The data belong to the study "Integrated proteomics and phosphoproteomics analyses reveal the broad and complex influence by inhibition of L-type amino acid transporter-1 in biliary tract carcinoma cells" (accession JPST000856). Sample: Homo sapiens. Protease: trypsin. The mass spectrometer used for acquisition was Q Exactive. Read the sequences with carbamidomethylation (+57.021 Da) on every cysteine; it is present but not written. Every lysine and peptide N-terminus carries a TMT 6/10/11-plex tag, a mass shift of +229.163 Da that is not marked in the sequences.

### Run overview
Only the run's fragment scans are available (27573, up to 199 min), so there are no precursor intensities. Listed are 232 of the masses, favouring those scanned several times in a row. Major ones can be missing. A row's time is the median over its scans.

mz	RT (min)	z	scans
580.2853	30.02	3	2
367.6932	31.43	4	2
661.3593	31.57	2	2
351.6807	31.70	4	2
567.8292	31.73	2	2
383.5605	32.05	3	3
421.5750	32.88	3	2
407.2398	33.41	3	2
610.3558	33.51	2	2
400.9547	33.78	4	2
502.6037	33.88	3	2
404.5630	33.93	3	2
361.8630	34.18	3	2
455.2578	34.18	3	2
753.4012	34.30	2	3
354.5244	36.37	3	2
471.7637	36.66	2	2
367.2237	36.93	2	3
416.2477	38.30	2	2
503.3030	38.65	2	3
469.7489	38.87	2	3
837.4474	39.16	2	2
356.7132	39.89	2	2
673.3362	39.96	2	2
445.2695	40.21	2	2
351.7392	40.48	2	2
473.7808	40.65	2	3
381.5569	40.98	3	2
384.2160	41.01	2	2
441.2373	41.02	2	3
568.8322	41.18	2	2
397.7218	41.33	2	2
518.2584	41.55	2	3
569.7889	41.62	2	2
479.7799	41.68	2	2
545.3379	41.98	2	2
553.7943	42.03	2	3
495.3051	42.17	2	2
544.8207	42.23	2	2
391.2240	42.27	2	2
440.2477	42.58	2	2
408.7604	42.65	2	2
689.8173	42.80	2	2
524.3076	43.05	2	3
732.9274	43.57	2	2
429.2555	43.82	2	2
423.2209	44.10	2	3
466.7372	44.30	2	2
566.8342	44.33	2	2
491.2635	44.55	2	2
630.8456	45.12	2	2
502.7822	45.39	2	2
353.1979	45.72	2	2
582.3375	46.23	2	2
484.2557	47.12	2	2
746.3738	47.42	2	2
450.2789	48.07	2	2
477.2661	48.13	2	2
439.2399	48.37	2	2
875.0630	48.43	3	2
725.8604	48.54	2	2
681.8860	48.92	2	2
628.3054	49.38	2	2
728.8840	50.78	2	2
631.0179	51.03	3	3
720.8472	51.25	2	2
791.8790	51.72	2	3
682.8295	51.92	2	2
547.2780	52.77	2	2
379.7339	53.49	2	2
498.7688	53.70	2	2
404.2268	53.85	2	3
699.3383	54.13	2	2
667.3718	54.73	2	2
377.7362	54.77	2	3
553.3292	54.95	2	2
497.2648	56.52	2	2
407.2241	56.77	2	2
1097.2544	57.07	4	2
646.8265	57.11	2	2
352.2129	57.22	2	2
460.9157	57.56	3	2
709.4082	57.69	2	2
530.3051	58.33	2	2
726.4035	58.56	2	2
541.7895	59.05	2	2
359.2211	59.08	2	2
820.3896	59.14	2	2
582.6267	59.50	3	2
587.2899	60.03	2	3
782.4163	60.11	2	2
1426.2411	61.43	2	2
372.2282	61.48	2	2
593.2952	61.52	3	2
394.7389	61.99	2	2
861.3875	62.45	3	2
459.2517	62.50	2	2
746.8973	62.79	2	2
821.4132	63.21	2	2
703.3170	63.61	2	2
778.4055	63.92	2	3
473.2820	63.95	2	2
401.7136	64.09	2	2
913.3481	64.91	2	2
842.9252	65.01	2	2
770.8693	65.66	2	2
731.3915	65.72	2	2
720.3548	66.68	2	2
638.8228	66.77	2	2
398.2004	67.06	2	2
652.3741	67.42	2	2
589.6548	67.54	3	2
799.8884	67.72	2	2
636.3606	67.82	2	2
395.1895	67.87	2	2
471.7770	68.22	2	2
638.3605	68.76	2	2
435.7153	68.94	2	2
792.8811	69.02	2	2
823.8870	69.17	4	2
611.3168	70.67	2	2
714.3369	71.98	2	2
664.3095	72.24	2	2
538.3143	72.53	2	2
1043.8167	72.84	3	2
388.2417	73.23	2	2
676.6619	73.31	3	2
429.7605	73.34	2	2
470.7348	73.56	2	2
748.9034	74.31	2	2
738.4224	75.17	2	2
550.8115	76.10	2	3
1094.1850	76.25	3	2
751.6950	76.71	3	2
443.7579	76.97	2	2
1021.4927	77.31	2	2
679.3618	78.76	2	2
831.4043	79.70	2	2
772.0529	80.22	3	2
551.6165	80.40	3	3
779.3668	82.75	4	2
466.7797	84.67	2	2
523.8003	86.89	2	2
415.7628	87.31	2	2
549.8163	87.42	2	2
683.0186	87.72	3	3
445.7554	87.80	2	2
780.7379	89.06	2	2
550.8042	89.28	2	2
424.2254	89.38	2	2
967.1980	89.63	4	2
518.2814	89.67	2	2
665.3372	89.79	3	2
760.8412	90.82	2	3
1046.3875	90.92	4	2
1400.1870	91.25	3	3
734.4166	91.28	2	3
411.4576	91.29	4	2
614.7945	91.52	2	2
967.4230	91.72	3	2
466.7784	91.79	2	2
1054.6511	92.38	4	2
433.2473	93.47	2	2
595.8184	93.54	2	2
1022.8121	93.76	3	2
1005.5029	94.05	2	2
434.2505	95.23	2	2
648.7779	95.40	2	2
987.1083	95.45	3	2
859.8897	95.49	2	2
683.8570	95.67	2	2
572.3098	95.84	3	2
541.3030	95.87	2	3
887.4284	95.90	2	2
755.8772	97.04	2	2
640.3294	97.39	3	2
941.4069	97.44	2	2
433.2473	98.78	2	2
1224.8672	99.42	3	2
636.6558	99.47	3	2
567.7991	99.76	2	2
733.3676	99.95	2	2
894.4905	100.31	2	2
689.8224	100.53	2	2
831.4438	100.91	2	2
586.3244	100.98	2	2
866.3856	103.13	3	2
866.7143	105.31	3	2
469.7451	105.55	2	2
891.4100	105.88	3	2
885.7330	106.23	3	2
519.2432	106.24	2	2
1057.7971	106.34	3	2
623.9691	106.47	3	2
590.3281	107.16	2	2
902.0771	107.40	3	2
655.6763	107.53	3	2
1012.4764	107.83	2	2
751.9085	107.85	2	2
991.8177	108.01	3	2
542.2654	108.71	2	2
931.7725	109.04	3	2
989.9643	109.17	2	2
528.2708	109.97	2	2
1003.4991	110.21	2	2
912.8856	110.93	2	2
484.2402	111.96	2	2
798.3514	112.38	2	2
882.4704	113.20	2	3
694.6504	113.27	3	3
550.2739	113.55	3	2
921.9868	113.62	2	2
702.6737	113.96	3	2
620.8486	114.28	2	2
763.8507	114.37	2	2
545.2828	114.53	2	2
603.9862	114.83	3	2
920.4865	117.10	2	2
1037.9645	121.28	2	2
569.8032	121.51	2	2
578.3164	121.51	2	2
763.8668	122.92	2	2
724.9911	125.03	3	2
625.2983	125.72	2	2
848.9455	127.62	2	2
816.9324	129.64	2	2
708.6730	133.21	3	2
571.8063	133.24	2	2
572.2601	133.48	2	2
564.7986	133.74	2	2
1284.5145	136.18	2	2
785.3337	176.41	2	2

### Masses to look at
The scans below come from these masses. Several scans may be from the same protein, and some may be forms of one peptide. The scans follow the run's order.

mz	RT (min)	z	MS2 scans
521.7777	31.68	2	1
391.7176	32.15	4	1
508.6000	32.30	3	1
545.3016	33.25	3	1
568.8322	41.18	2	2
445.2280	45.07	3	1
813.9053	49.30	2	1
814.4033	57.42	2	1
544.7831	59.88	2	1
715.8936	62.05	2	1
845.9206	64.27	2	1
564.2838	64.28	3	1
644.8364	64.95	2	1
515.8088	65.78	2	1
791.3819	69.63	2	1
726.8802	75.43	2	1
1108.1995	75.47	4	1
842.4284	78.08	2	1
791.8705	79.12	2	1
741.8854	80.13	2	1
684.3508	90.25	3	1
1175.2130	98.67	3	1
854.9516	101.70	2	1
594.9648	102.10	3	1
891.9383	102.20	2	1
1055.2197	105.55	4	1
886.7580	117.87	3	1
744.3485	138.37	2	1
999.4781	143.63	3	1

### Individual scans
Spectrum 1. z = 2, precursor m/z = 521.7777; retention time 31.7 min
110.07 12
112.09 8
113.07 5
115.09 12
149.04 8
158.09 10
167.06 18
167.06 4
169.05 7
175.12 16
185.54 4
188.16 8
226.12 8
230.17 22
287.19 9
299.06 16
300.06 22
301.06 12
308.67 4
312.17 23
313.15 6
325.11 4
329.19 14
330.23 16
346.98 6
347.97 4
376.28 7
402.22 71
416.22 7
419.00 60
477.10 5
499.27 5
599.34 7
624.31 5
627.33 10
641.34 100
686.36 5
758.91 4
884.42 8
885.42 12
ID: GDPQSPGR
How sure: firm, 99%
From: Isoform 2 of NHS-like protein 1 (NHSL1, Q5SYE7-2) (or a close relative)
Fragment annotation:
110.07 12 n/a
112.09 8 R-NH3 immonium
113.07 5 n/a
115.09 12 n/a
149.04 8 n/a
158.09 10 y1-NH3
167.06 18 n/a
167.06 4 n/a
169.05 7 n/a
175.12 16 y1
185.54 4 n/a
188.16 8 n/a
226.12 8 internal PQ
230.17 22 tag ion
287.19 9 b1
299.06 16 n/a
300.06 22 n/a
301.06 12 n/a
308.67 4 n/a
312.17 23 y3-NH3
313.15 6 internal PQS
325.11 4 n/a
329.19 14 y3
330.23 16 n/a
346.98 6 n/a
347.97 4 n/a
376.28 7 n/a
402.22 71 b2
416.22 7 y4
419.00 60 n/a
477.10 5 n/a
499.27 5 b3
599.34 7 a4
624.31 5 y6-NH3
627.33 10 b4
641.34 100 y6
686.36 5 n/a
758.91 4 n/a
884.42 8 n/a
885.42 12 n/a

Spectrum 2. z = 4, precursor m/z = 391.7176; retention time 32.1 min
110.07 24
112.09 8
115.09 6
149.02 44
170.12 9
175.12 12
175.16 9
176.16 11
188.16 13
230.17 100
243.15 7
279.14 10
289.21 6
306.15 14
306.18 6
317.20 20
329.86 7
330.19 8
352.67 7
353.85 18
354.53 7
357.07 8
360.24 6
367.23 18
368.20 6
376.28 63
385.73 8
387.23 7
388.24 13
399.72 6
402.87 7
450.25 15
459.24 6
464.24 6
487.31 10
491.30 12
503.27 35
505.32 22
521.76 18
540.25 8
ID: SADRREDEK
How sure: firm, 99%
From: Sphingosine-1-phosphate phosphatase 1 (SGPP1, Q9BX95)
Fragment annotation:
110.07 24 n/a
112.09 8 R-NH3 immonium
115.09 6 n/a
149.02 44 n/a
170.12 9 n/a
175.12 12 n/a
175.16 9 n/a
176.16 11 n/a
188.16 13 n/a
230.17 100 tag ion
243.15 7 n/a
279.14 10 n/a
289.21 6 a1
306.15 14 n/a
306.18 6 n/a
317.20 20 b1
329.86 7 n/a
330.19 8 b4^2+
352.67 7 n/a
353.85 18 b7^3+
354.53 7 y6^3+
357.07 8 n/a
360.24 6 a2
367.23 18 n/a
368.20 6 n/a
376.28 63 y1
385.73 8 n/a
387.23 7 n/a
388.24 13 b2
399.72 6 b5-NH3^2+
402.87 7 n/a
450.25 15 n/a
459.24 6 n/a
464.24 6 b6-NH3^2+
487.31 10 y2-H2O
491.30 12 n/a
503.27 35 b3
505.32 22 y2
521.76 18 b7-NH3^2+
540.25 8 n/a

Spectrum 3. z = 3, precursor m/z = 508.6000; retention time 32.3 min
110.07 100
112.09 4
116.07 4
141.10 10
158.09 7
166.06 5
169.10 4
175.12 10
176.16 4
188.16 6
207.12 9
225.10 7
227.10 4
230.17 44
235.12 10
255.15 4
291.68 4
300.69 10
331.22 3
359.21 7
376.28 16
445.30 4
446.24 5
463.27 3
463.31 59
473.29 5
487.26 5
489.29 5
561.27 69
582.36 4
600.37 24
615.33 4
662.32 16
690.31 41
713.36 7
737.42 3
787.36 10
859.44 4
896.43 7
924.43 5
ID: ESDEPHHSK
How sure: firm, 99%
From: Coiled-coil domain-containing protein 50 (CCDC50, Q8IVM0)
Fragment annotation:
110.07 100 H immonium
112.09 4 n/a
116.07 4 n/a
141.10 10 n/a
158.09 7 n/a
166.06 5 n/a
169.10 4 n/a
175.12 10 n/a
176.16 4 n/a
188.16 6 n/a
207.12 9 internal PH-CO
225.10 7 internal HS
227.10 4 internal EP
230.17 44 tag ion
235.12 10 internal PH
255.15 4 n/a
291.68 4 y3-H2O^2+
300.69 10 y3^2+
331.22 3 a1
359.21 7 b1
376.28 16 y1
445.30 4 y2-H2O
446.24 5 b2
463.27 3 n/a
463.31 59 y2
473.29 5 n/a
487.26 5 n/a
489.29 5 n/a
561.27 69 b3
582.36 4 y3-H2O
600.37 24 y3
615.33 4 n/a
662.32 16 a4
690.31 41 b4
713.36 7 n/a
737.42 3 y4
787.36 10 b5
859.44 4 n/a
896.43 7 a6
924.43 5 b6

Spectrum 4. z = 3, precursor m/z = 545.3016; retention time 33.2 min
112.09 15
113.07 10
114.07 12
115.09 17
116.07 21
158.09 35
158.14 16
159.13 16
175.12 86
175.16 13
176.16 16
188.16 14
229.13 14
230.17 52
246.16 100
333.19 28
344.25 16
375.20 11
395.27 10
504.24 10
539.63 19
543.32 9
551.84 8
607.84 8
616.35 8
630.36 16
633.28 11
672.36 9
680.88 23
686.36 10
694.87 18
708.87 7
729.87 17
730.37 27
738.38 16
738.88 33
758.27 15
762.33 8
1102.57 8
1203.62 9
ID: RKEEEEEAR
How sure: firm, 99%
From: Espin (ESPN, B1AK53)
Fragment annotation:
112.09 15 R-NH3 immonium
113.07 10 n/a
114.07 12 n/a
115.09 17 n/a
116.07 21 n/a
158.09 35 y1-NH3
158.14 16 n/a
159.13 16 n/a
175.12 86 y1
175.16 13 n/a
176.16 16 n/a
188.16 14 n/a
229.13 14 y2-NH3
230.17 52 tag ion
246.16 100 y2
333.19 28 n/a
344.25 16 n/a
375.20 11 y3
395.27 10 n/a
504.24 10 y4
539.63 19 precursor-NH3^3+
543.32 9 n/a
551.84 8 n/a
607.84 8 n/a
616.35 8 internal KEE
630.36 16 b6^2+
633.28 11 y5
672.36 9 n/a
680.88 23 n/a
686.36 10 b7-NH3^2+
694.87 18 b7^2+
708.87 7 n/a
729.87 17 n/a
730.37 27 n/a
738.38 16 n/a
738.88 33 n/a
758.27 15 n/a
762.33 8 y6
1102.57 8 n/a
1203.62 9 n/a

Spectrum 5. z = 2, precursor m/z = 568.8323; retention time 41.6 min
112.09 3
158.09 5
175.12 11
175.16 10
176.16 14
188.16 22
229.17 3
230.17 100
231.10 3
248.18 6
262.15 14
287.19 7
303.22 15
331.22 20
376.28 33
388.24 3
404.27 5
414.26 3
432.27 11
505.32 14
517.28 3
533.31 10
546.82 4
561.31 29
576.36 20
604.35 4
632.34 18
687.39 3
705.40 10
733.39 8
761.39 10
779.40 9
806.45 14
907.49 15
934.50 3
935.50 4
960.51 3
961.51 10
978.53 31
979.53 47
ID: TATTTTRR
How sure: firm, 99%
From: T-cell immunoglobulin and mucin domain-containing protein 4 (TIMD4, Q96H15)
Fragment annotation:
112.09 3 R-NH3 immonium
158.09 5 y1-NH3
175.12 11 y1
175.16 10 n/a
176.16 14 n/a
188.16 22 n/a
229.17 3 n/a
230.17 100 tag ion
231.10 3 n/a
248.18 6 n/a
262.15 14 n/a
287.19 7 n/a
303.22 15 a1
331.22 20 b1
376.28 33 n/a
388.24 3 n/a
404.27 5 n/a
414.26 3 y3-H2O
432.27 11 y3
505.32 14 n/a
517.28 3 n/a
533.31 10 y4
546.82 4 n/a
561.31 29 n/a
576.36 20 a4
604.35 4 b4
632.34 18 n/a
687.39 3 b5-H2O
705.40 10 b5
733.39 8 n/a
761.39 10 n/a
779.40 9 n/a
806.45 14 b6
907.49 15 n/a
934.50 3 n/a
935.50 4 n/a
960.51 3 n/a
961.51 10 n/a
978.53 31 n/a
979.53 47 n/a

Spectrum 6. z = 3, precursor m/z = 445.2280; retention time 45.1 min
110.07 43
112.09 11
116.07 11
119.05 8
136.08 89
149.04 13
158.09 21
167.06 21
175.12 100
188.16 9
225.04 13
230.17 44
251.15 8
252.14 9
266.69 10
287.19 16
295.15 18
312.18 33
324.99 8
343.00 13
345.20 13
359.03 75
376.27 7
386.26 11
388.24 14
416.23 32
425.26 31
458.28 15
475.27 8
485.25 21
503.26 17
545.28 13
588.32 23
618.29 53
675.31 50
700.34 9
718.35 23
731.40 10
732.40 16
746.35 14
ID: GESDGAYIHR
How sure: firm, 99%
From: Coiled-coil domain-containing protein 137 (CCDC137, Q6PK04)
Fragment annotation:
110.07 43 H immonium
112.09 11 R-NH3 immonium
116.07 11 n/a
119.05 8 n/a
136.08 89 Y immonium
149.04 13 n/a
158.09 21 y1-NH3
167.06 21 n/a
175.12 100 y1
188.16 9 n/a
225.04 13 n/a
230.17 44 tag ion
251.15 8 internal IH
252.14 9 n/a
266.69 10 n/a
287.19 16 b1
295.15 18 y2-NH3
312.18 33 y2
324.99 8 n/a
343.00 13 n/a
345.20 13 n/a
359.03 75 n/a
376.27 7 n/a
386.26 11 n/a
388.24 14 a2
416.23 32 b2
425.26 31 y3
458.28 15 n/a
475.27 8 a3
485.25 21 b3-H2O
503.26 17 b3
545.28 13 n/a
588.32 23 y4
618.29 53 b4
675.31 50 b5
700.34 9 n/a
718.35 23 a6
731.40 10 n/a
732.40 16 n/a
746.35 14 b6

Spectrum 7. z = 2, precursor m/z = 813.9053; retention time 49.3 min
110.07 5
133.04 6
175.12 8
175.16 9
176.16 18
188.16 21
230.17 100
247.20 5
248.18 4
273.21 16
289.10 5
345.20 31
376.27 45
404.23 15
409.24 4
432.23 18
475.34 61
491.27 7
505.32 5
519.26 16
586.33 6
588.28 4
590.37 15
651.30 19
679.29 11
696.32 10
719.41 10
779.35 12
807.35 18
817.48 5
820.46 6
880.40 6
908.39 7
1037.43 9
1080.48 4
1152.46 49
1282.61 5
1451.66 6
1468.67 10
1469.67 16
ID: DSSCQTEDVK
How sure: firm, 99%
From: Isoform 2 of NHS-like protein 1 (NHSL1, Q5SYE7-2) (or a close relative)
Fragment annotation:
110.07 5 n/a
133.04 6 C(cam) immonium
175.12 8 n/a
175.16 9 n/a
176.16 18 n/a
188.16 21 n/a
230.17 100 tag ion
247.20 5 n/a
248.18 4 n/a
273.21 16 n/a
289.10 5 internal CQ
345.20 31 b1
376.27 45 y1
404.23 15 a2
409.24 4 n/a
432.23 18 b2
475.34 61 y2
491.27 7 a3
505.32 5 n/a
519.26 16 b3
586.33 6 n/a
588.28 4 n/a
590.37 15 y3
651.30 19 a4
679.29 11 b4
696.32 10 n/a
719.41 10 y4
779.35 12 a5
807.35 18 b5
817.48 5 n/a
820.46 6 y5
880.40 6 a6
908.39 7 b6
1037.43 9 b7
1080.48 4 n/a
1152.46 49 b8
1282.61 5 y9
1451.66 6 n/a
1468.67 10 n/a
1469.67 16 n/a

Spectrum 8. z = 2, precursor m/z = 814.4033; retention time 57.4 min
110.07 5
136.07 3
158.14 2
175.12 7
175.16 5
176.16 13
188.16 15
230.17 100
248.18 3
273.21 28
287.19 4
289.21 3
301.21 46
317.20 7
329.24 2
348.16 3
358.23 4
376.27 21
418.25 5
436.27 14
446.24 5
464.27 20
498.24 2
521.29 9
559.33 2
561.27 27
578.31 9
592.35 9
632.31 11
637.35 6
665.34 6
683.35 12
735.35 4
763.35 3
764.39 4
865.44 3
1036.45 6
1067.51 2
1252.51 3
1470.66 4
ID: SEDAMTGDTDK
How sure: good, 90%
From: Isoform 2 of Ankyrin-3 (ANK3, Q12955-4) (or a close relative)
Fragment annotation:
110.07 5 n/a
136.07 3 n/a
158.14 2 n/a
175.12 7 n/a
175.16 5 n/a
176.16 13 n/a
188.16 15 n/a
230.17 100 tag ion
248.18 3 n/a
273.21 28 n/a
287.19 4 n/a
289.21 3 a1
301.21 46 n/a
317.20 7 b1
329.24 2 n/a
348.16 3 n/a
358.23 4 n/a
376.27 21 y1
418.25 5 a2
436.27 14 n/a
446.24 5 b2
464.27 20 n/a
498.24 2 n/a
521.29 9 n/a
559.33 2 n/a
561.27 27 b3
578.31 9 n/a
592.35 9 y3
632.31 11 b4
637.35 6 n/a
665.34 6 n/a
683.35 12 n/a
735.35 4 a5
763.35 3 b5
764.39 4 y5
865.44 3 y6
1036.45 6 b8
1067.51 2 y8
1252.51 3 b10
1470.66 4 n/a

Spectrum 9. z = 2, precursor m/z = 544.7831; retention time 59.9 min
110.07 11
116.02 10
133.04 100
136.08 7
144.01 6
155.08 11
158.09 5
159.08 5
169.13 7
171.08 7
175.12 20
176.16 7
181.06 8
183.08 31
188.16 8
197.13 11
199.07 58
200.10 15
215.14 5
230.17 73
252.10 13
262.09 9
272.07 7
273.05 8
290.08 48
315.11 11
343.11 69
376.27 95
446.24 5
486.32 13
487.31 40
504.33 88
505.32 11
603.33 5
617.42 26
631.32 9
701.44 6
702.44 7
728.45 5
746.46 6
ID: no confident match

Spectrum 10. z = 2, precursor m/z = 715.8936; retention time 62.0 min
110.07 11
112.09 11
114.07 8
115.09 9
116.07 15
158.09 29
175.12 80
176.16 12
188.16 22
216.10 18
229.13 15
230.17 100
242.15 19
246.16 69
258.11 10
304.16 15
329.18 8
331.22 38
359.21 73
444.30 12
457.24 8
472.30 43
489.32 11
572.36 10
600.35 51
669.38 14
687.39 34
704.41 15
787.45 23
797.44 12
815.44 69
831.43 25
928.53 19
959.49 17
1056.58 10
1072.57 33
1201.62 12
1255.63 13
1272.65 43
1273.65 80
ID: ELQSQIQEAR
How sure: firm, 99%
From: Dolichol-phosphate mannosyltransferase subunit 3 (DPM3, Q9P2X0)
Fragment annotation:
110.07 11 n/a
112.09 11 R-NH3 immonium
114.07 8 n/a
115.09 9 n/a
116.07 15 n/a
158.09 29 y1-NH3
175.12 80 y1
176.16 12 n/a
188.16 22 n/a
216.10 18 internal QS
229.13 15 y2-NH3
230.17 100 tag ion
242.15 19 internal LQ
246.16 69 y2
258.11 10 internal QE
304.16 15 n/a
329.18 8 internal LQS
331.22 38 a1
359.21 73 b1
444.30 12 a2
457.24 8 internal LQSQ
472.30 43 b2
489.32 11 n/a
572.36 10 a3
600.35 51 b3
669.38 14 b4-H2O
687.39 34 b4
704.41 15 n/a
787.45 23 a5
797.44 12 b5-H2O
815.44 69 b5
831.43 25 y7
928.53 19 b6
959.49 17 y8
1056.58 10 b7
1072.57 33 y9
1201.62 12 n/a
1255.63 13 n/a
1272.65 43 n/a
1273.65 80 n/a

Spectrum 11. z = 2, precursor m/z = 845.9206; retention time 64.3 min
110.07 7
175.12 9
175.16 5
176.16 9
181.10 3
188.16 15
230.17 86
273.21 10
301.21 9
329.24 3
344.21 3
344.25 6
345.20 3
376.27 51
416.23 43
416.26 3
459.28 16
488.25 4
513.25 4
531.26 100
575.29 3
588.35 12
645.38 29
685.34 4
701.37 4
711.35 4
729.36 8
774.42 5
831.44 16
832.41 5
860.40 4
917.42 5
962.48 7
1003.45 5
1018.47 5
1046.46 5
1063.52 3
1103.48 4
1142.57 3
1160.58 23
ID: ADDPTMGEGPDK
How sure: firm, 99%
From: Syntaxin-binding protein 1 (STXBP1, P61764)
Fragment annotation:
110.07 7 n/a
175.12 9 n/a
175.16 5 n/a
176.16 9 n/a
181.10 3 n/a
188.16 15 n/a
230.17 86 tag ion
273.21 10 a1
301.21 9 b1
329.24 3 n/a
344.21 3 n/a
344.25 6 n/a
345.20 3 n/a
376.27 51 y1
416.23 43 b2
416.26 3 n/a
459.28 16 n/a
488.25 4 n/a
513.25 4 b3-H2O
531.26 100 b3
575.29 3 n/a
588.35 12 y3
645.38 29 y4
685.34 4 n/a
701.37 4 a5
711.35 4 b5-H2O
729.36 8 b5
774.42 5 y5
831.44 16 y6
832.41 5 a6
860.40 4 b6
917.42 5 b7
962.48 7 y7
1003.45 5 n/a
1018.47 5 a8
1046.46 5 b8
1063.52 3 y8
1103.48 4 b9
1142.57 3 y9-H2O
1160.58 23 y9

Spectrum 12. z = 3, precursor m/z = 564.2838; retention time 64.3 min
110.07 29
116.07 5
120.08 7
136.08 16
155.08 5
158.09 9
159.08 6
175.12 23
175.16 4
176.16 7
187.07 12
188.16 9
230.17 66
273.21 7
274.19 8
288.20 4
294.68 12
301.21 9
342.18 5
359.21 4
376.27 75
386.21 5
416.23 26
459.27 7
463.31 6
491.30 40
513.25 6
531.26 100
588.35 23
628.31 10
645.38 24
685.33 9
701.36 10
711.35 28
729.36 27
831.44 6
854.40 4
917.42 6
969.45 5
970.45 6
The same neutral mass as scan 11, at another charge and at about the same time. Shared peaks include scan 11's b2, b3, b5, b7, y1, y3, y4 and y6.
ID: ADDPTMGEGPDK
How sure: firm, 99%
From: Syntaxin-binding protein 1 (STXBP1, P61764)
Fragment annotation:
110.07 29 n/a
116.07 5 n/a
120.08 7 n/a
136.08 16 n/a
155.08 5 internal GP
158.09 9 n/a
159.08 6 internal GE-CO
175.12 23 n/a
175.16 4 n/a
176.16 7 n/a
187.07 12 internal GE
188.16 9 n/a
230.17 66 tag ion
273.21 7 a1
274.19 8 n/a
288.20 4 n/a
294.68 12 y3^2+
301.21 9 b1
342.18 5 n/a
359.21 4 n/a
376.27 75 y1
386.21 5 n/a
416.23 26 b2
459.27 7 n/a
463.31 6 n/a
491.30 40 y2
513.25 6 b3-H2O
531.26 100 b3
588.35 23 y3
628.31 10 b4
645.38 24 y4
685.33 9 n/a
701.36 10 a5
711.35 28 b5-H2O
729.36 27 b5
831.44 6 y6
854.40 4 n/a
917.42 6 b7
969.45 5 n/a
970.45 6 n/a

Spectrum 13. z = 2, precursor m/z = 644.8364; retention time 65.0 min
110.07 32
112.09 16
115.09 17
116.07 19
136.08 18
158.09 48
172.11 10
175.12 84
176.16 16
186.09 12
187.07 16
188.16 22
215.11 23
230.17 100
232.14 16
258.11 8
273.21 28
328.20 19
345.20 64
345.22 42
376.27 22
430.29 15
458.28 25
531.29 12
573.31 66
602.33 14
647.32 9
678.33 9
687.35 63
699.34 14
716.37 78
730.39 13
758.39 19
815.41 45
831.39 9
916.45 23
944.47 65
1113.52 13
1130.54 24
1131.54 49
ID: DLDNAGELGR
How sure: firm, 99%
From: DNA-directed RNA polymerase I subunit RPA1 (POLR1A, O95602)
Fragment annotation:
110.07 32 n/a
112.09 16 R-NH3 immonium
115.09 17 n/a
116.07 19 n/a
136.08 18 n/a
158.09 48 y1-NH3
172.11 10 n/a
175.12 84 y1
176.16 16 n/a
186.09 12 internal NA
187.07 16 internal GE
188.16 22 n/a
215.11 23 y2-NH3
230.17 100 tag ion
232.14 16 y2
258.11 8 internal AGE
273.21 28 n/a
328.20 19 y3-NH3
345.20 64 b1
345.22 42 y3
376.27 22 n/a
430.29 15 a2
458.28 25 b2
531.29 12 y5
573.31 66 b3
602.33 14 y6
647.32 9 n/a
678.33 9 n/a
687.35 63 b4
699.34 14 y7-NH3
716.37 78 y7
730.39 13 a5
758.39 19 b5
815.41 45 b6
831.39 9 y8
916.45 23 n/a
944.47 65 n/a
1113.52 13 n/a
1130.54 24 n/a
1131.54 49 n/a

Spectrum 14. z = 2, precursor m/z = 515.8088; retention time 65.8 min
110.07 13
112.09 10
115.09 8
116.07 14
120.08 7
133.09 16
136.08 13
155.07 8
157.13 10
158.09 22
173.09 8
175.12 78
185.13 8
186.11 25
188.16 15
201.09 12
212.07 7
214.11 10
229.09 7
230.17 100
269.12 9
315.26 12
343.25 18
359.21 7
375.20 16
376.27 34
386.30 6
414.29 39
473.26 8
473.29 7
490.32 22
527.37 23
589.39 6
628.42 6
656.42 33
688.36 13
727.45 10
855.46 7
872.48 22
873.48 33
ID: LAIEAER
How sure: good, 95%
From: Coiled-coil domain-containing protein 50 (CCDC50, Q8IVM0)
Fragment annotation:
110.07 13 n/a
112.09 10 R-NH3 immonium
115.09 8 n/a
116.07 14 n/a
120.08 7 n/a
133.09 16 n/a
136.08 13 n/a
155.07 8 n/a
157.13 10 n/a
158.09 22 y1-NH3
173.09 8 n/a
175.12 78 y1
185.13 8 n/a
186.11 25 n/a
188.16 15 n/a
201.09 12 n/a
212.07 7 n/a
214.11 10 n/a
229.09 7 n/a
230.17 100 tag ion
269.12 9 n/a
315.26 12 a1
343.25 18 b1
359.21 7 n/a
375.20 16 y3
376.27 34 n/a
386.30 6 a2
414.29 39 b2
473.26 8 n/a
473.29 7 n/a
490.32 22 n/a
527.37 23 b3
589.39 6 n/a
628.42 6 a4
656.42 33 b4
688.36 13 y6
727.45 10 b5
855.46 7 n/a
872.48 22 n/a
873.48 33 n/a

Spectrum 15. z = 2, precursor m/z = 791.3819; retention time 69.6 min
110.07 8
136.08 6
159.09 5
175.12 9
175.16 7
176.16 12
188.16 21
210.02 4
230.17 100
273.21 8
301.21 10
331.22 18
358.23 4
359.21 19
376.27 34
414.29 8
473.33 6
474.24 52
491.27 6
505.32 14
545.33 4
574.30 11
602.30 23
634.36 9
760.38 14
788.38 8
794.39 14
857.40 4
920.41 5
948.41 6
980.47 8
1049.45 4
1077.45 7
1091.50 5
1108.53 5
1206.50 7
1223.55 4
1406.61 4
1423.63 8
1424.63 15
ID: EN[Deamidated]QWCEEK
How sure: firm, 99%
From: S-phase kinase-associated protein 1 (SKP1, P63208)
Fragment annotation:
110.07 8 n/a
136.08 6 n/a
159.09 5 W immonium
175.12 9 n/a
175.16 7 n/a
176.16 12 n/a
188.16 21 n/a
210.02 4 n/a
230.17 100 tag ion
273.21 8 n/a
301.21 10 n/a
331.22 18 a1
358.23 4 n/a
359.21 19 b1
376.27 34 y1
414.29 8 n/a
473.33 6 n/a
474.24 52 b2
491.27 6 n/a
505.32 14 y2
545.33 4 n/a
574.30 11 a3
602.30 23 b3
634.36 9 y3
760.38 14 a4
788.38 8 b4
794.39 14 y4
857.40 4 n/a
920.41 5 a5
948.41 6 b5
980.47 8 y5
1049.45 4 a6
1077.45 7 b6
1091.50 5 y6-NH3
1108.53 5 y6
1206.50 7 b7
1223.55 4 y7
1406.61 4 n/a
1423.63 8 n/a
1424.63 15 n/a

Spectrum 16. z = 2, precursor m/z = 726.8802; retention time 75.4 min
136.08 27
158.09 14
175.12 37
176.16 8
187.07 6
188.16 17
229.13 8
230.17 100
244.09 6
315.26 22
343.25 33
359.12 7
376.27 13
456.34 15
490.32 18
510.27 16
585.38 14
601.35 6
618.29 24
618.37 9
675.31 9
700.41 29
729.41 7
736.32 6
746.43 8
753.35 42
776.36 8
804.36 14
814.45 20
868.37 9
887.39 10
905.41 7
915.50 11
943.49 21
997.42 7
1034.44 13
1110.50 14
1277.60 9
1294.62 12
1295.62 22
ID: LIEDNEYTAR
How sure: firm, 99%
From: Proto-oncogene tyrosine-protein kinase Src (SRC, P12931) (or a close relative)
Fragment annotation:
136.08 27 Y immonium
158.09 14 y1-NH3
175.12 37 y1
176.16 8 n/a
187.07 6 n/a
188.16 17 n/a
229.13 8 y2-NH3
230.17 100 tag ion
244.09 6 internal NE
315.26 22 a1
343.25 33 b1
359.12 7 internal EDN
376.27 13 n/a
456.34 15 b2
490.32 18 n/a
510.27 16 y4
585.38 14 b3
601.35 6 n/a
618.29 24 n/a
618.37 9 n/a
675.31 9 n/a
700.41 29 b4
729.41 7 n/a
736.32 6 y6-NH3
746.43 8 n/a
753.35 42 y6
776.36 8 n/a
804.36 14 n/a
814.45 20 b5
868.37 9 y7
887.39 10 n/a
905.41 7 n/a
915.50 11 a6
943.49 21 b6
997.42 7 y8
1034.44 13 n/a
1110.50 14 y9
1277.60 9 n/a
1294.62 12 n/a
1295.62 22 n/a
Probable co-eluting peptide: DGTDGETEVGEIQQNK, 3+, precursor 726.70. Ions: 376.27 [y1] | 490.32 [y2] | 618.29 [b4] | 618.37 [y3] | 675.31 [b5] | 746.43 [y4] | 804.36 [b6] | 905.41 [b7] | 1034.44 [b8]

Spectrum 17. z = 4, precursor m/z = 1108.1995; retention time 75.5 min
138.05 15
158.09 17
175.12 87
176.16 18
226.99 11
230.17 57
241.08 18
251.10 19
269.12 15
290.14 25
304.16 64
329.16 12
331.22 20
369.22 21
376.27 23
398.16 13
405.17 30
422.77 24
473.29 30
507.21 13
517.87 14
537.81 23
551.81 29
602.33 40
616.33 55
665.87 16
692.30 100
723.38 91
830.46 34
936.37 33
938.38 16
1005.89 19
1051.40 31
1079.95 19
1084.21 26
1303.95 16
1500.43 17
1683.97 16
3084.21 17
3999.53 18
ID: EKQEEEVDY[Phospho]ESEEEEEREGEENDDEDMQEER
How sure: fair, 70%
Alternatives: EKQEEEVDYES[Phospho]EEEEEREGEENDDEDMQEER (speculative, 20%)
Localization is not certain.
From: DNA-directed RNA polymerase I subunit RPA1 (POLR1A, O95602)
Fragment annotation for the leading candidate:
138.05 15 n/a
158.09 17 y1-NH3
175.12 87 y1
176.16 18 n/a
226.99 11 n/a
230.17 57 tag ion
241.08 18 n/a
251.10 19 n/a
269.12 15 n/a
290.14 25 n/a
304.16 64 y2
329.16 12 n/a
331.22 20 a1
369.22 21 n/a
376.27 23 n/a
398.16 13 n/a
405.17 30 n/a
422.77 24 b3^2+
473.29 30 n/a
507.21 13 n/a
517.87 14 n/a
537.81 23 n/a
551.81 29 b5^2+
602.33 40 n/a
616.33 55 b6^2+
665.87 16 b7^2+
692.30 100 y5
723.38 91 b8^2+
830.46 34 n/a
936.37 33 y7
938.38 16 n/a
1005.89 19 n/a
1051.40 31 y8
1079.95 19 n/a
1084.21 26 n/a
1303.95 16 n/a
1500.43 17 n/a
1683.97 16 n/a
3084.21 17 n/a
3999.53 18 n/a

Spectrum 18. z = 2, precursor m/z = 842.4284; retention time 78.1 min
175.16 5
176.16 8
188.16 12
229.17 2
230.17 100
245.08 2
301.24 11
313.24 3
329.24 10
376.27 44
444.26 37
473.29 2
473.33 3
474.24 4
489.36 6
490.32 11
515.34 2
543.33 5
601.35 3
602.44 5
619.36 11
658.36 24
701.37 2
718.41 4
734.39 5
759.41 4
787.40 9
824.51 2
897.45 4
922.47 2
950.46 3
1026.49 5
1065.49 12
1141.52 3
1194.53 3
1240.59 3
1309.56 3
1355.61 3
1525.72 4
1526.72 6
ID: VDVDEYDENK
How sure: firm, 99%
From: Actin-related protein 2/3 complex subunit 5 (ARPC5, O15511)
Fragment annotation:
175.16 5 n/a
176.16 8 n/a
188.16 12 n/a
229.17 2 n/a
230.17 100 tag ion
245.08 2 internal DE
301.24 11 a1
313.24 3 n/a
329.24 10 b1
376.27 44 y1
444.26 37 b2
473.29 2 y2-NH3
473.33 3 n/a
474.24 4 n/a
489.36 6 n/a
490.32 11 y2
515.34 2 a3
543.33 5 b3
601.35 3 y3-H2O
602.44 5 n/a
619.36 11 y3
658.36 24 b4
701.37 2 n/a
718.41 4 n/a
734.39 5 y4
759.41 4 a5
787.40 9 b5
824.51 2 n/a
897.45 4 y5
922.47 2 a6
950.46 3 b6
1026.49 5 y6
1065.49 12 b7
1141.52 3 y7
1194.53 3 b8
1240.59 3 y8
1309.56 3 n/a
1355.61 3 y9
1525.72 4 n/a
1526.72 6 n/a

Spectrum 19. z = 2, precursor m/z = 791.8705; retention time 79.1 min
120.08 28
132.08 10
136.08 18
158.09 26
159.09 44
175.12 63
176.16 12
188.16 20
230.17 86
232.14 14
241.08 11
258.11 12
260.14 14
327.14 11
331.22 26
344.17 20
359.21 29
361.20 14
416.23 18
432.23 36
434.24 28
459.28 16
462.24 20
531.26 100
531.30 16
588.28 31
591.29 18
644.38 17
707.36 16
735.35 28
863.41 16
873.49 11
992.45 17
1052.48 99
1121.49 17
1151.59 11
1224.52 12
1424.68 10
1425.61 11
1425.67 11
ID: EGN[Deamidated]GFQEETWR
How sure: firm, 99%
From: Cyclic GMP-AMP synthase (CGAS, Q8N884)
Fragment annotation:
120.08 28 F immonium
132.08 10 n/a
136.08 18 n/a
158.09 26 y1-NH3
159.09 44 W immonium
175.12 63 y1
176.16 12 n/a
188.16 20 n/a
230.17 86 tag ion
232.14 14 n/a
241.08 11 n/a
258.11 12 internal QE
260.14 14 n/a
327.14 11 n/a
331.22 26 a1
344.17 20 y2-NH3
359.21 29 b1
361.20 14 y2
416.23 18 b2
432.23 36 n/a
434.24 28 n/a
459.28 16 n/a
462.24 20 y3
531.26 100 b3
531.30 16 n/a
588.28 31 b4
591.29 18 y4
644.38 17 n/a
707.36 16 a5
735.35 28 b5
863.41 16 b6
873.49 11 n/a
992.45 17 b7
1052.48 99 y8
1121.49 17 b8
1151.59 11 n/a
1224.52 12 y10
1424.68 10 n/a
1425.61 11 n/a
1425.67 11 n/a

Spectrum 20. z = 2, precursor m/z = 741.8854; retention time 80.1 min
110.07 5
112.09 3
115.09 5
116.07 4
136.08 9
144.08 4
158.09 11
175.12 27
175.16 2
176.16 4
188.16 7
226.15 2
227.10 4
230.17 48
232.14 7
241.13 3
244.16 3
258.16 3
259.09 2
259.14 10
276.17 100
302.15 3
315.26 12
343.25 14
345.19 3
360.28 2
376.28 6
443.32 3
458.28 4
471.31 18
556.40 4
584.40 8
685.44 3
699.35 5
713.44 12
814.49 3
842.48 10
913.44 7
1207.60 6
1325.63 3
ID: IQLEEYSN[Deamidated]TR
How sure: firm, 99%
From: Cyclic GMP-AMP synthase (CGAS, Q8N884)
Fragment annotation:
110.07 5 n/a
112.09 3 R-NH3 immonium
115.09 5 n/a
116.07 4 n/a
136.08 9 Y immonium
144.08 4 n/a
158.09 11 y1-NH3
175.12 27 y1
175.16 2 n/a
176.16 4 n/a
188.16 7 n/a
226.15 2 n/a
227.10 4 n/a
230.17 48 tag ion
232.14 7 n/a
241.13 3 n/a
244.16 3 n/a
258.16 3 y2-H2O
259.09 2 internal EE
259.14 10 y2-NH3
276.17 100 y2
302.15 3 n/a
315.26 12 a1
343.25 14 b1
345.19 3 n/a
360.28 2 n/a
376.28 6 n/a
443.32 3 a2
458.28 4 n/a
471.31 18 b2
556.40 4 a3
584.40 8 b3
685.44 3 a4
699.35 5 n/a
713.44 12 b4
814.49 3 a5
842.48 10 b5
913.44 7 n/a
1207.60 6 b8
1325.63 3 n/a

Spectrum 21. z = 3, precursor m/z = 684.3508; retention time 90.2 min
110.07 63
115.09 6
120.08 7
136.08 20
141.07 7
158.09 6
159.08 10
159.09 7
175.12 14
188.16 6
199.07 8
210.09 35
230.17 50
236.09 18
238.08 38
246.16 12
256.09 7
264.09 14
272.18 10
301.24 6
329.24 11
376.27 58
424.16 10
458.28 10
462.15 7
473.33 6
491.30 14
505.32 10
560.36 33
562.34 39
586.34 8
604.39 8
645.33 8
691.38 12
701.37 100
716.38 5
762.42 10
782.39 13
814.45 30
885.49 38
ID: VEQDLAMGTDAEGEK
How sure: firm, 99%
From: Syntaxin-binding protein 1 (STXBP1, P61764)
Fragment annotation:
110.07 63 n/a
115.09 6 n/a
120.08 7 n/a
136.08 20 n/a
141.07 7 internal GT-H2O
158.09 6 n/a
159.08 10 internal GT
159.09 7 n/a
175.12 14 n/a
188.16 6 n/a
199.07 8 n/a
210.09 35 n/a
230.17 50 tag ion
236.09 18 n/a
238.08 38 n/a
246.16 12 n/a
256.09 7 n/a
264.09 14 n/a
272.18 10 n/a
301.24 6 a1
329.24 11 b1
376.27 58 y1
424.16 10 n/a
458.28 10 b2
462.15 7 n/a
473.33 6 n/a
491.30 14 n/a
505.32 10 y2
560.36 33 n/a
562.34 39 y3
586.34 8 b3
604.39 8 n/a
645.33 8 n/a
691.38 12 y4
701.37 100 b4
716.38 5 n/a
762.42 10 y5
782.39 13 n/a
814.45 30 b5
885.49 38 b6

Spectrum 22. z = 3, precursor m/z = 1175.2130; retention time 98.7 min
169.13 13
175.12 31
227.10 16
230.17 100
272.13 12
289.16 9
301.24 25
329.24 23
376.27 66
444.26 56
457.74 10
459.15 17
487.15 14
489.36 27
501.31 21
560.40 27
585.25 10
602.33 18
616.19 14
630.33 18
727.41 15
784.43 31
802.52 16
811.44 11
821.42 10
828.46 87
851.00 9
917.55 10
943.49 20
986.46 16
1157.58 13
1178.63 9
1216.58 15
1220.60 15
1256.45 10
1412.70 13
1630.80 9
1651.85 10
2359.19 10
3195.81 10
ID: VDGET[Phospho]ASDSESRAESAPLPVSADDTPEVLNR
How sure: tentative, 45%
Alternatives: VDGETAS[Phospho]DSESRAESAPLPVSADDTPEVLNR (tentative, 40%); other (speculative, 15%)
Localization is not certain.
From: Phosphatidate cytidylyltransferase 2 (CDS2, O95674)
Fragment annotation for the leading candidate:
169.13 13 n/a
175.12 31 y1
227.10 16 internal PE
230.17 100 tag ion
272.13 12 y2-NH3
289.16 9 y2
301.24 25 a1
329.24 23 b1
376.27 66 n/a
444.26 56 b2
457.74 10 n/a
459.15 17 n/a
487.15 14 n/a
489.36 27 n/a
501.31 21 y4
560.40 27 n/a
585.25 10 internal PVSADD
602.33 18 a4
616.19 14 n/a
630.33 18 b4
727.41 15 y6
784.43 31 n/a
802.52 16 n/a
811.44 11 y7-NH3
821.42 10 n/a
828.46 87 y7
851.00 9 n/a
917.55 10 n/a
943.49 20 y8
986.46 16 b8-H3PO4
1157.58 13 n/a
1178.63 9 n/a
1216.58 15 y11
1220.60 15 y23^2+
1256.45 10 n/a
1412.70 13 y13
1630.80 9 n/a
1651.85 10 n/a
2359.19 10 n/a
3195.81 10 n/a

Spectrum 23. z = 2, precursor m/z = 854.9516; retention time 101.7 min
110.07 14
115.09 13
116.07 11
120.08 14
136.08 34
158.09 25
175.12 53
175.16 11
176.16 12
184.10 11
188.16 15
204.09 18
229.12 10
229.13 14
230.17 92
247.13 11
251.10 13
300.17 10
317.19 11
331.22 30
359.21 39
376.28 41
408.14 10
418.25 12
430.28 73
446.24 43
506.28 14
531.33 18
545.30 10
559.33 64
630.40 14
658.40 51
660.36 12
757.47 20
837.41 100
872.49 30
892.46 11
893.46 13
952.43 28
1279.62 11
ID: ESLVVN[Deamidated]YEDLAAR
How sure: firm, 99%
From: DNA replication licensing factor MCM2 (MCM2, P49736)
Fragment annotation:
110.07 14 n/a
115.09 13 n/a
116.07 11 n/a
120.08 14 n/a
136.08 34 Y immonium
158.09 25 y1-NH3
175.12 53 y1
175.16 11 n/a
176.16 12 n/a
184.10 11 n/a
188.16 15 n/a
204.09 18 n/a
229.12 10 internal DL
229.13 14 y2-NH3
230.17 92 tag ion
247.13 11 n/a
251.10 13 n/a
300.17 10 y3-NH3
317.19 11 y3
331.22 30 a1
359.21 39 b1
376.28 41 n/a
408.14 10 internal N[Deamidated]YE
418.25 12 a2
430.28 73 y4
446.24 43 b2
506.28 14 n/a
531.33 18 a3
545.30 10 y5
559.33 64 b3
630.40 14 a4
658.40 51 b4
660.36 12 n/a
757.47 20 b5
837.41 100 y7
872.49 30 b6
892.46 11 n/a
893.46 13 n/a
952.43 28 y8
1279.62 11 b9

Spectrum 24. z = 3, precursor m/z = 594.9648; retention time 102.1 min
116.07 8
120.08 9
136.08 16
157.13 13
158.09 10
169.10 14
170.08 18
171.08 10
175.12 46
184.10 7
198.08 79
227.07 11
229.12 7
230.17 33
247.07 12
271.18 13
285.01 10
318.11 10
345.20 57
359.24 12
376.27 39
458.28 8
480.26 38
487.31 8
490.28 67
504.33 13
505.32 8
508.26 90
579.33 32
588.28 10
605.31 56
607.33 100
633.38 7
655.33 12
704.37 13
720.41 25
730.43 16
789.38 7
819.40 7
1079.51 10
ID: DYVIEDDVN[Deamidated]MAIR
How sure: firm, 99%
From: DNA replication licensing factor MCM2 (MCM2, P49736)
Fragment annotation:
116.07 8 n/a
120.08 9 n/a
136.08 16 Y immonium
157.13 13 n/a
158.09 10 y1-NH3
169.10 14 n/a
170.08 18 n/a
171.08 10 n/a
175.12 46 y1
184.10 7 n/a
198.08 79 n/a
227.07 11 n/a
229.12 7 n/a
230.17 33 tag ion
247.07 12 internal N[Deamidated]M
271.18 13 y2-NH3
285.01 10 n/a
318.11 10 internal N[Deamidated]MA
345.20 57 b1
359.24 12 y3
376.27 39 n/a
458.28 8 n/a
480.26 38 a2
487.31 8 n/a
490.28 67 y4
504.33 13 n/a
505.32 8 n/a
508.26 90 b2
579.33 32 a3
588.28 10 y5-NH3
605.31 56 y5
607.33 100 b3
633.38 7 n/a
655.33 12 n/a
704.37 13 y6
720.41 25 b4
730.43 16 n/a
789.38 7 n/a
819.40 7 y7
1079.51 10 b7

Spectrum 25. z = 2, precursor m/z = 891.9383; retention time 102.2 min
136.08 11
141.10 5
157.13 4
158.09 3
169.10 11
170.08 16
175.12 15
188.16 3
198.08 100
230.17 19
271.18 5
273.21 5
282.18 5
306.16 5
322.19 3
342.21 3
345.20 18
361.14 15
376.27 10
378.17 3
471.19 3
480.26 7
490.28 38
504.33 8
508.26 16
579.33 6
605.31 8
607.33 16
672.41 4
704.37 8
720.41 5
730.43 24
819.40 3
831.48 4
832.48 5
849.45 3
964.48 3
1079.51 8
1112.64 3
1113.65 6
Same neutral mass as scan 24, in a different charge state and at about the same time. Shared peaks include that scan's b3, b4, b7, y1, y4, y5, y6 and y7.
ID: DYVIEDDVN[Deamidated]MAIR
How sure: firm, 99%
From: DNA replication licensing factor MCM2 (MCM2, P49736)
Fragment annotation:
136.08 11 Y immonium
141.10 5 n/a
157.13 4 n/a
158.09 3 y1-NH3
169.10 11 n/a
170.08 16 n/a
175.12 15 y1
188.16 3 n/a
198.08 100 n/a
230.17 19 tag ion
271.18 5 y2-NH3
273.21 5 n/a
282.18 5 n/a
306.16 5 n/a
322.19 3 n/a
342.21 3 y3-NH3
345.20 18 b1
361.14 15 n/a
376.27 10 n/a
378.17 3 n/a
471.19 3 n/a
480.26 7 a2
490.28 38 y4
504.33 8 n/a
508.26 16 b2
579.33 6 a3
605.31 8 y5
607.33 16 b3
672.41 4 n/a
704.37 8 y6
720.41 5 b4
730.43 24 n/a
819.40 3 y7
831.48 4 n/a
832.48 5 n/a
849.45 3 b5
964.48 3 b6
1079.51 8 b7
1112.64 3 n/a
1113.65 6 n/a

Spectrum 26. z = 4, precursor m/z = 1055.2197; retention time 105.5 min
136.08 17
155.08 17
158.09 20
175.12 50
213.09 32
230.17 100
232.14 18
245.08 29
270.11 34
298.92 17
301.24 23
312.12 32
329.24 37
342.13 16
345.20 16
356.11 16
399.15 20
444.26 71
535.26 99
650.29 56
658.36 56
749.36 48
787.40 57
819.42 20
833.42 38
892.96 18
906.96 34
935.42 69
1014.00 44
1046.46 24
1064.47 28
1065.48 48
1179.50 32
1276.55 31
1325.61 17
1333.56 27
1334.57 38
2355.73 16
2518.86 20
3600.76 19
Relative to scan 18, the neutral mass is about 2534.01 Da heavier. The peaks in common include that scan's b1, b2, b4, b5 and b7.
ID: VDVDEYDENKFVDEEDGGDGQAGPDEGEVDSCLR
How sure: firm, 99%
From: Actin-related protein 2/3 complex subunit 5 (ARPC5, O15511)
Fragment annotation:
136.08 17 Y immonium
155.08 17 internal GP
158.09 20 y1-NH3
175.12 50 y1
213.09 32 internal PD
230.17 100 tag ion
232.14 18 n/a
245.08 29 internal DE
270.11 34 internal GPD
298.92 17 n/a
301.24 23 a1
312.12 32 n/a
329.24 37 b1
342.13 16 internal PDE
345.20 16 n/a
356.11 16 n/a
399.15 20 internal GPDE
444.26 71 b2
535.26 99 y4
650.29 56 y5
658.36 56 b4
749.36 48 y6
787.40 57 b5
819.42 20 n/a
833.42 38 b10^2+
892.96 18 n/a
906.96 34 b11^2+
935.42 69 y8
1014.00 44 b13^2+
1046.46 24 y9-H2O
1064.47 28 y9
1065.48 48 b7
1179.50 32 y10
1276.55 31 y11
1325.61 17 n/a
1333.56 27 y12
1334.57 38 y12 M+1
2355.73 16 n/a
2518.86 20 n/a
3600.76 19 n/a

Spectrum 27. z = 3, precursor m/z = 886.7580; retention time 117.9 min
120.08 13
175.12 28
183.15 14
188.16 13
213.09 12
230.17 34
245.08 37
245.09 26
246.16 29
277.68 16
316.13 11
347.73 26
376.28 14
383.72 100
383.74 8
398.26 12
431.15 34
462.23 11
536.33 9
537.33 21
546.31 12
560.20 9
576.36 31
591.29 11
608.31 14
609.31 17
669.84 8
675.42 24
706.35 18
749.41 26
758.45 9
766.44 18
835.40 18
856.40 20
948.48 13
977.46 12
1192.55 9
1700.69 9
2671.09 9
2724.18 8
ID: PARPDPIDMDEDELEMLSEAR
How sure: firm, 99%
From: Cell division cycle 5-like protein (CDC5L, Q99459)
Fragment annotation:
120.08 13 n/a
175.12 28 y1
183.15 14 n/a
188.16 13 n/a
213.09 12 internal PD
230.17 34 tag ion
245.08 37 internal DE
245.09 26 n/a
246.16 29 y2
277.68 16 b3^2+
316.13 11 n/a
347.73 26 n/a
376.28 14 n/a
383.72 100 b5^2+
383.74 8 n/a
398.26 12 b2
431.15 34 n/a
462.23 11 y4
536.33 9 n/a
537.33 21 b3-NH3
546.31 12 b8^2+
560.20 9 n/a
576.36 31 n/a
591.29 11 n/a
608.31 14 n/a
609.31 17 n/a
669.84 8 n/a
675.42 24 n/a
706.35 18 y6
749.41 26 b5-NH3
758.45 9 n/a
766.44 18 b5
835.40 18 y7
856.40 20 n/a
948.48 13 y8
977.46 12 n/a
1192.55 9 y10
1700.69 9 n/a
2671.09 9 n/a
2724.18 8 n/a

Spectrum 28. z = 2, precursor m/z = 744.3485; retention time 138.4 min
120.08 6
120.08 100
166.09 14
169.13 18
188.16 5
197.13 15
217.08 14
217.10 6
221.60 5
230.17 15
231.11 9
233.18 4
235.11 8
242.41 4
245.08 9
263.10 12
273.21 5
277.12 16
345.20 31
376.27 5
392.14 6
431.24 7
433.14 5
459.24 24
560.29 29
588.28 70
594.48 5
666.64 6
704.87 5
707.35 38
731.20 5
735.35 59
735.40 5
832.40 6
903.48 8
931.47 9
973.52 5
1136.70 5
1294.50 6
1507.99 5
ID: N[Deamidated]NEFPVFDEF
How sure: firm, 98%
From: Cyclic GMP-AMP synthase (CGAS, Q8N884)
Fragment annotation:
120.08 6 n/a
120.08 100 F immonium
166.09 14 y1
169.13 18 internal PV-CO
188.16 5 n/a
197.13 15 internal PV
217.08 14 internal DE-CO
217.10 6 n/a
221.60 5 n/a
230.17 15 tag ion
231.11 9 n/a
233.18 4 n/a
235.11 8 internal FD-CO
242.41 4 n/a
245.08 9 internal DE
263.10 12 internal FD
273.21 5 n/a
277.12 16 y2-H2O
345.20 31 b1
376.27 5 n/a
392.14 6 y3-H2O
431.24 7 a2
433.14 5 n/a
459.24 24 b2
560.29 29 a3
588.28 70 b3
594.48 5 n/a
666.64 6 n/a
704.87 5 n/a
707.35 38 a4
731.20 5 n/a
735.35 59 b4
735.40 5 n/a
832.40 6 b5
903.48 8 a6
931.47 9 b6
973.52 5 n/a
1136.70 5 n/a
1294.50 6 n/a
1507.99 5 n/a

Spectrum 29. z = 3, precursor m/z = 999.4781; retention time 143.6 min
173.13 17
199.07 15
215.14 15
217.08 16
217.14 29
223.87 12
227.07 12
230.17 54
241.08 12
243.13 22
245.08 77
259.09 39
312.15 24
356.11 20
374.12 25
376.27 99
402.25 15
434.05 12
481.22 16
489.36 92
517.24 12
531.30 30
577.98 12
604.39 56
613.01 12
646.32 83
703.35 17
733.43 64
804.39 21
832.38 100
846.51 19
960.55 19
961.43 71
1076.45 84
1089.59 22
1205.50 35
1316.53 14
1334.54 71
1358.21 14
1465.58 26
ID: ATEDGEEDEEMIESIENLEDLK
How sure: firm, 99%
From: DNA replication licensing factor MCM2 (MCM2, P49736)
Fragment annotation:
173.13 17 n/a
199.07 15 internal ES-H2O
215.14 15 internal IE-CO
217.08 16 internal ES
217.14 29 n/a
223.87 12 n/a
227.07 12 internal ED-H2O
230.17 54 tag ion
241.08 12 internal EE-H2O
243.13 22 internal IE
245.08 77 internal ED
259.09 39 internal EE
312.15 24 n/a
356.11 20 internal EED-H2O
374.12 25 internal EED
376.27 99 y1
402.25 15 b2
434.05 12 n/a
481.22 16 n/a
489.36 92 y2
517.24 12 n/a
531.30 30 b3
577.98 12 n/a
604.39 56 y3
613.01 12 n/a
646.32 83 b4
703.35 17 b5
733.43 64 y4
804.39 21 a6
832.38 100 b6
846.51 19 y5
960.55 19 y6
961.43 71 b7
1076.45 84 b8
1089.59 22 y7
1205.50 35 b9
1316.53 14 b10-H2O
1334.54 71 b10
1358.21 14 n/a
1465.58 26 b11

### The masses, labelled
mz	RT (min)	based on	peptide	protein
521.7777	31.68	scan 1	GDPQSPGR	NHSL1 (or a close relative)
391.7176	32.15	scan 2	SADRREDEK	SGPP1
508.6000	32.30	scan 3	ESDEPHHSK	CCDC50
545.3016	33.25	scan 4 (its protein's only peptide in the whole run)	RKEEEEEAR	ESPN (rests on one peptide)
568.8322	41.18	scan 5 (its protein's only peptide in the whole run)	TATTTTRR	TIMD4 (rests on one peptide)
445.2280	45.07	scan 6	GESDGAYIHR	CCDC137
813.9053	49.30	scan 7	DSSCQTEDVK	NHSL1 (or a close relative)
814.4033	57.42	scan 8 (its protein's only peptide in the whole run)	SEDAMTGDTDK	ANK3 (or a close relative) (rests on one peptide)
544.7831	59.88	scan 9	unassigned	-
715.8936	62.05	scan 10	ELQSQIQEAR	DPM3
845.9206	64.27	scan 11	ADDPTMGEGPDK	STXBP1
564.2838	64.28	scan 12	ADDPTMGEGPDK	STXBP1
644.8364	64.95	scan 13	DLDNAGELGR	POLR1A
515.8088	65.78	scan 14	LAIEAER	CCDC50
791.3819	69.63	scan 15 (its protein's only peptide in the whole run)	EN[Deamidated]QWCEEK	SKP1 (rests on one peptide)
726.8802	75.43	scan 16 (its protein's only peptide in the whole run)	LIEDNEYTAR	SRC (or a close relative) (rests on one peptide)
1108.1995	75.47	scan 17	EKQEEEVDY[Phospho]ESEEEEEREGEENDDEDMQEER (site uncertain)	POLR1A
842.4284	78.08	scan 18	VDVDEYDENK	ARPC5
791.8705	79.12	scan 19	EGN[Deamidated]GFQEETWR	CGAS
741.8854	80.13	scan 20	IQLEEYSN[Deamidated]TR	CGAS
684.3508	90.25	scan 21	VEQDLAMGTDAEGEK	STXBP1
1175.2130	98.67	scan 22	VDGET[Phospho]ASDSESRAESAPLPVSADDTPEVLNR (site uncertain)	CDS2
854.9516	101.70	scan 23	ESLVVN[Deamidated]YEDLAAR	MCM2
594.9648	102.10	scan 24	DYVIEDDVN[Deamidated]MAIR	MCM2
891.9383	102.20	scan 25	DYVIEDDVN[Deamidated]MAIR	MCM2
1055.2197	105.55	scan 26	VDVDEYDENKFVDEEDGGDGQAGPDEGEVDSCLR	ARPC5
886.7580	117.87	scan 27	PARPDPIDMDEDELEMLSEAR	CDC5L
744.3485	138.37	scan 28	N[Deamidated]NEFPVFDEF	CGAS
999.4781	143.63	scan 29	ATEDGEEDEEMIESIENLEDLK	MCM2

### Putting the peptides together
- Scans 1 and 7: 2 peptides of Isoform 2 of NHS-like protein 1 (NHSL1, Q5SYE7-2). These scans cover residues 261-270 and 462-469 of its 1606 residues. Each could also come from a close relative.
- Scans 3 and 14: 2 peptides of Coiled-coil domain-containing protein 50 (CCDC50, Q8IVM0). These scans cover residues 95-101 and 251-259 of its 306 residues.
- Scans 11, 12 and 21: 2 peptides of Syntaxin-binding protein 1 (STXBP1, P61764). These scans cover residues 214-225 and 368-382 of its 594 residues.
- Scans 13 and 17: 2 peptides of DNA-directed RNA polymerase I subunit RPA1 (POLR1A, O95602). These scans cover residues 1376-1385 and 1419-1449 of its 1720 residues.
- Scans 18 and 26: 2 peptides of Actin-related protein 2/3 complex subunit 5 (ARPC5, O15511). These scans cover residues 14-47 of its 151 residues.
- Scans 19, 20 and 28: 3 peptides of Cyclic GMP-AMP synthase (CGAS, Q8N884). These scans cover residues 237-246, 366-376 and 513-522 of its 522 residues.
- Scans 23, 24, 25 and 29: 3 peptides of DNA replication licensing factor MCM2 (MCM2, P49736). These scans cover residues 157-178, 228-240 and 784-796 of its 904 residues.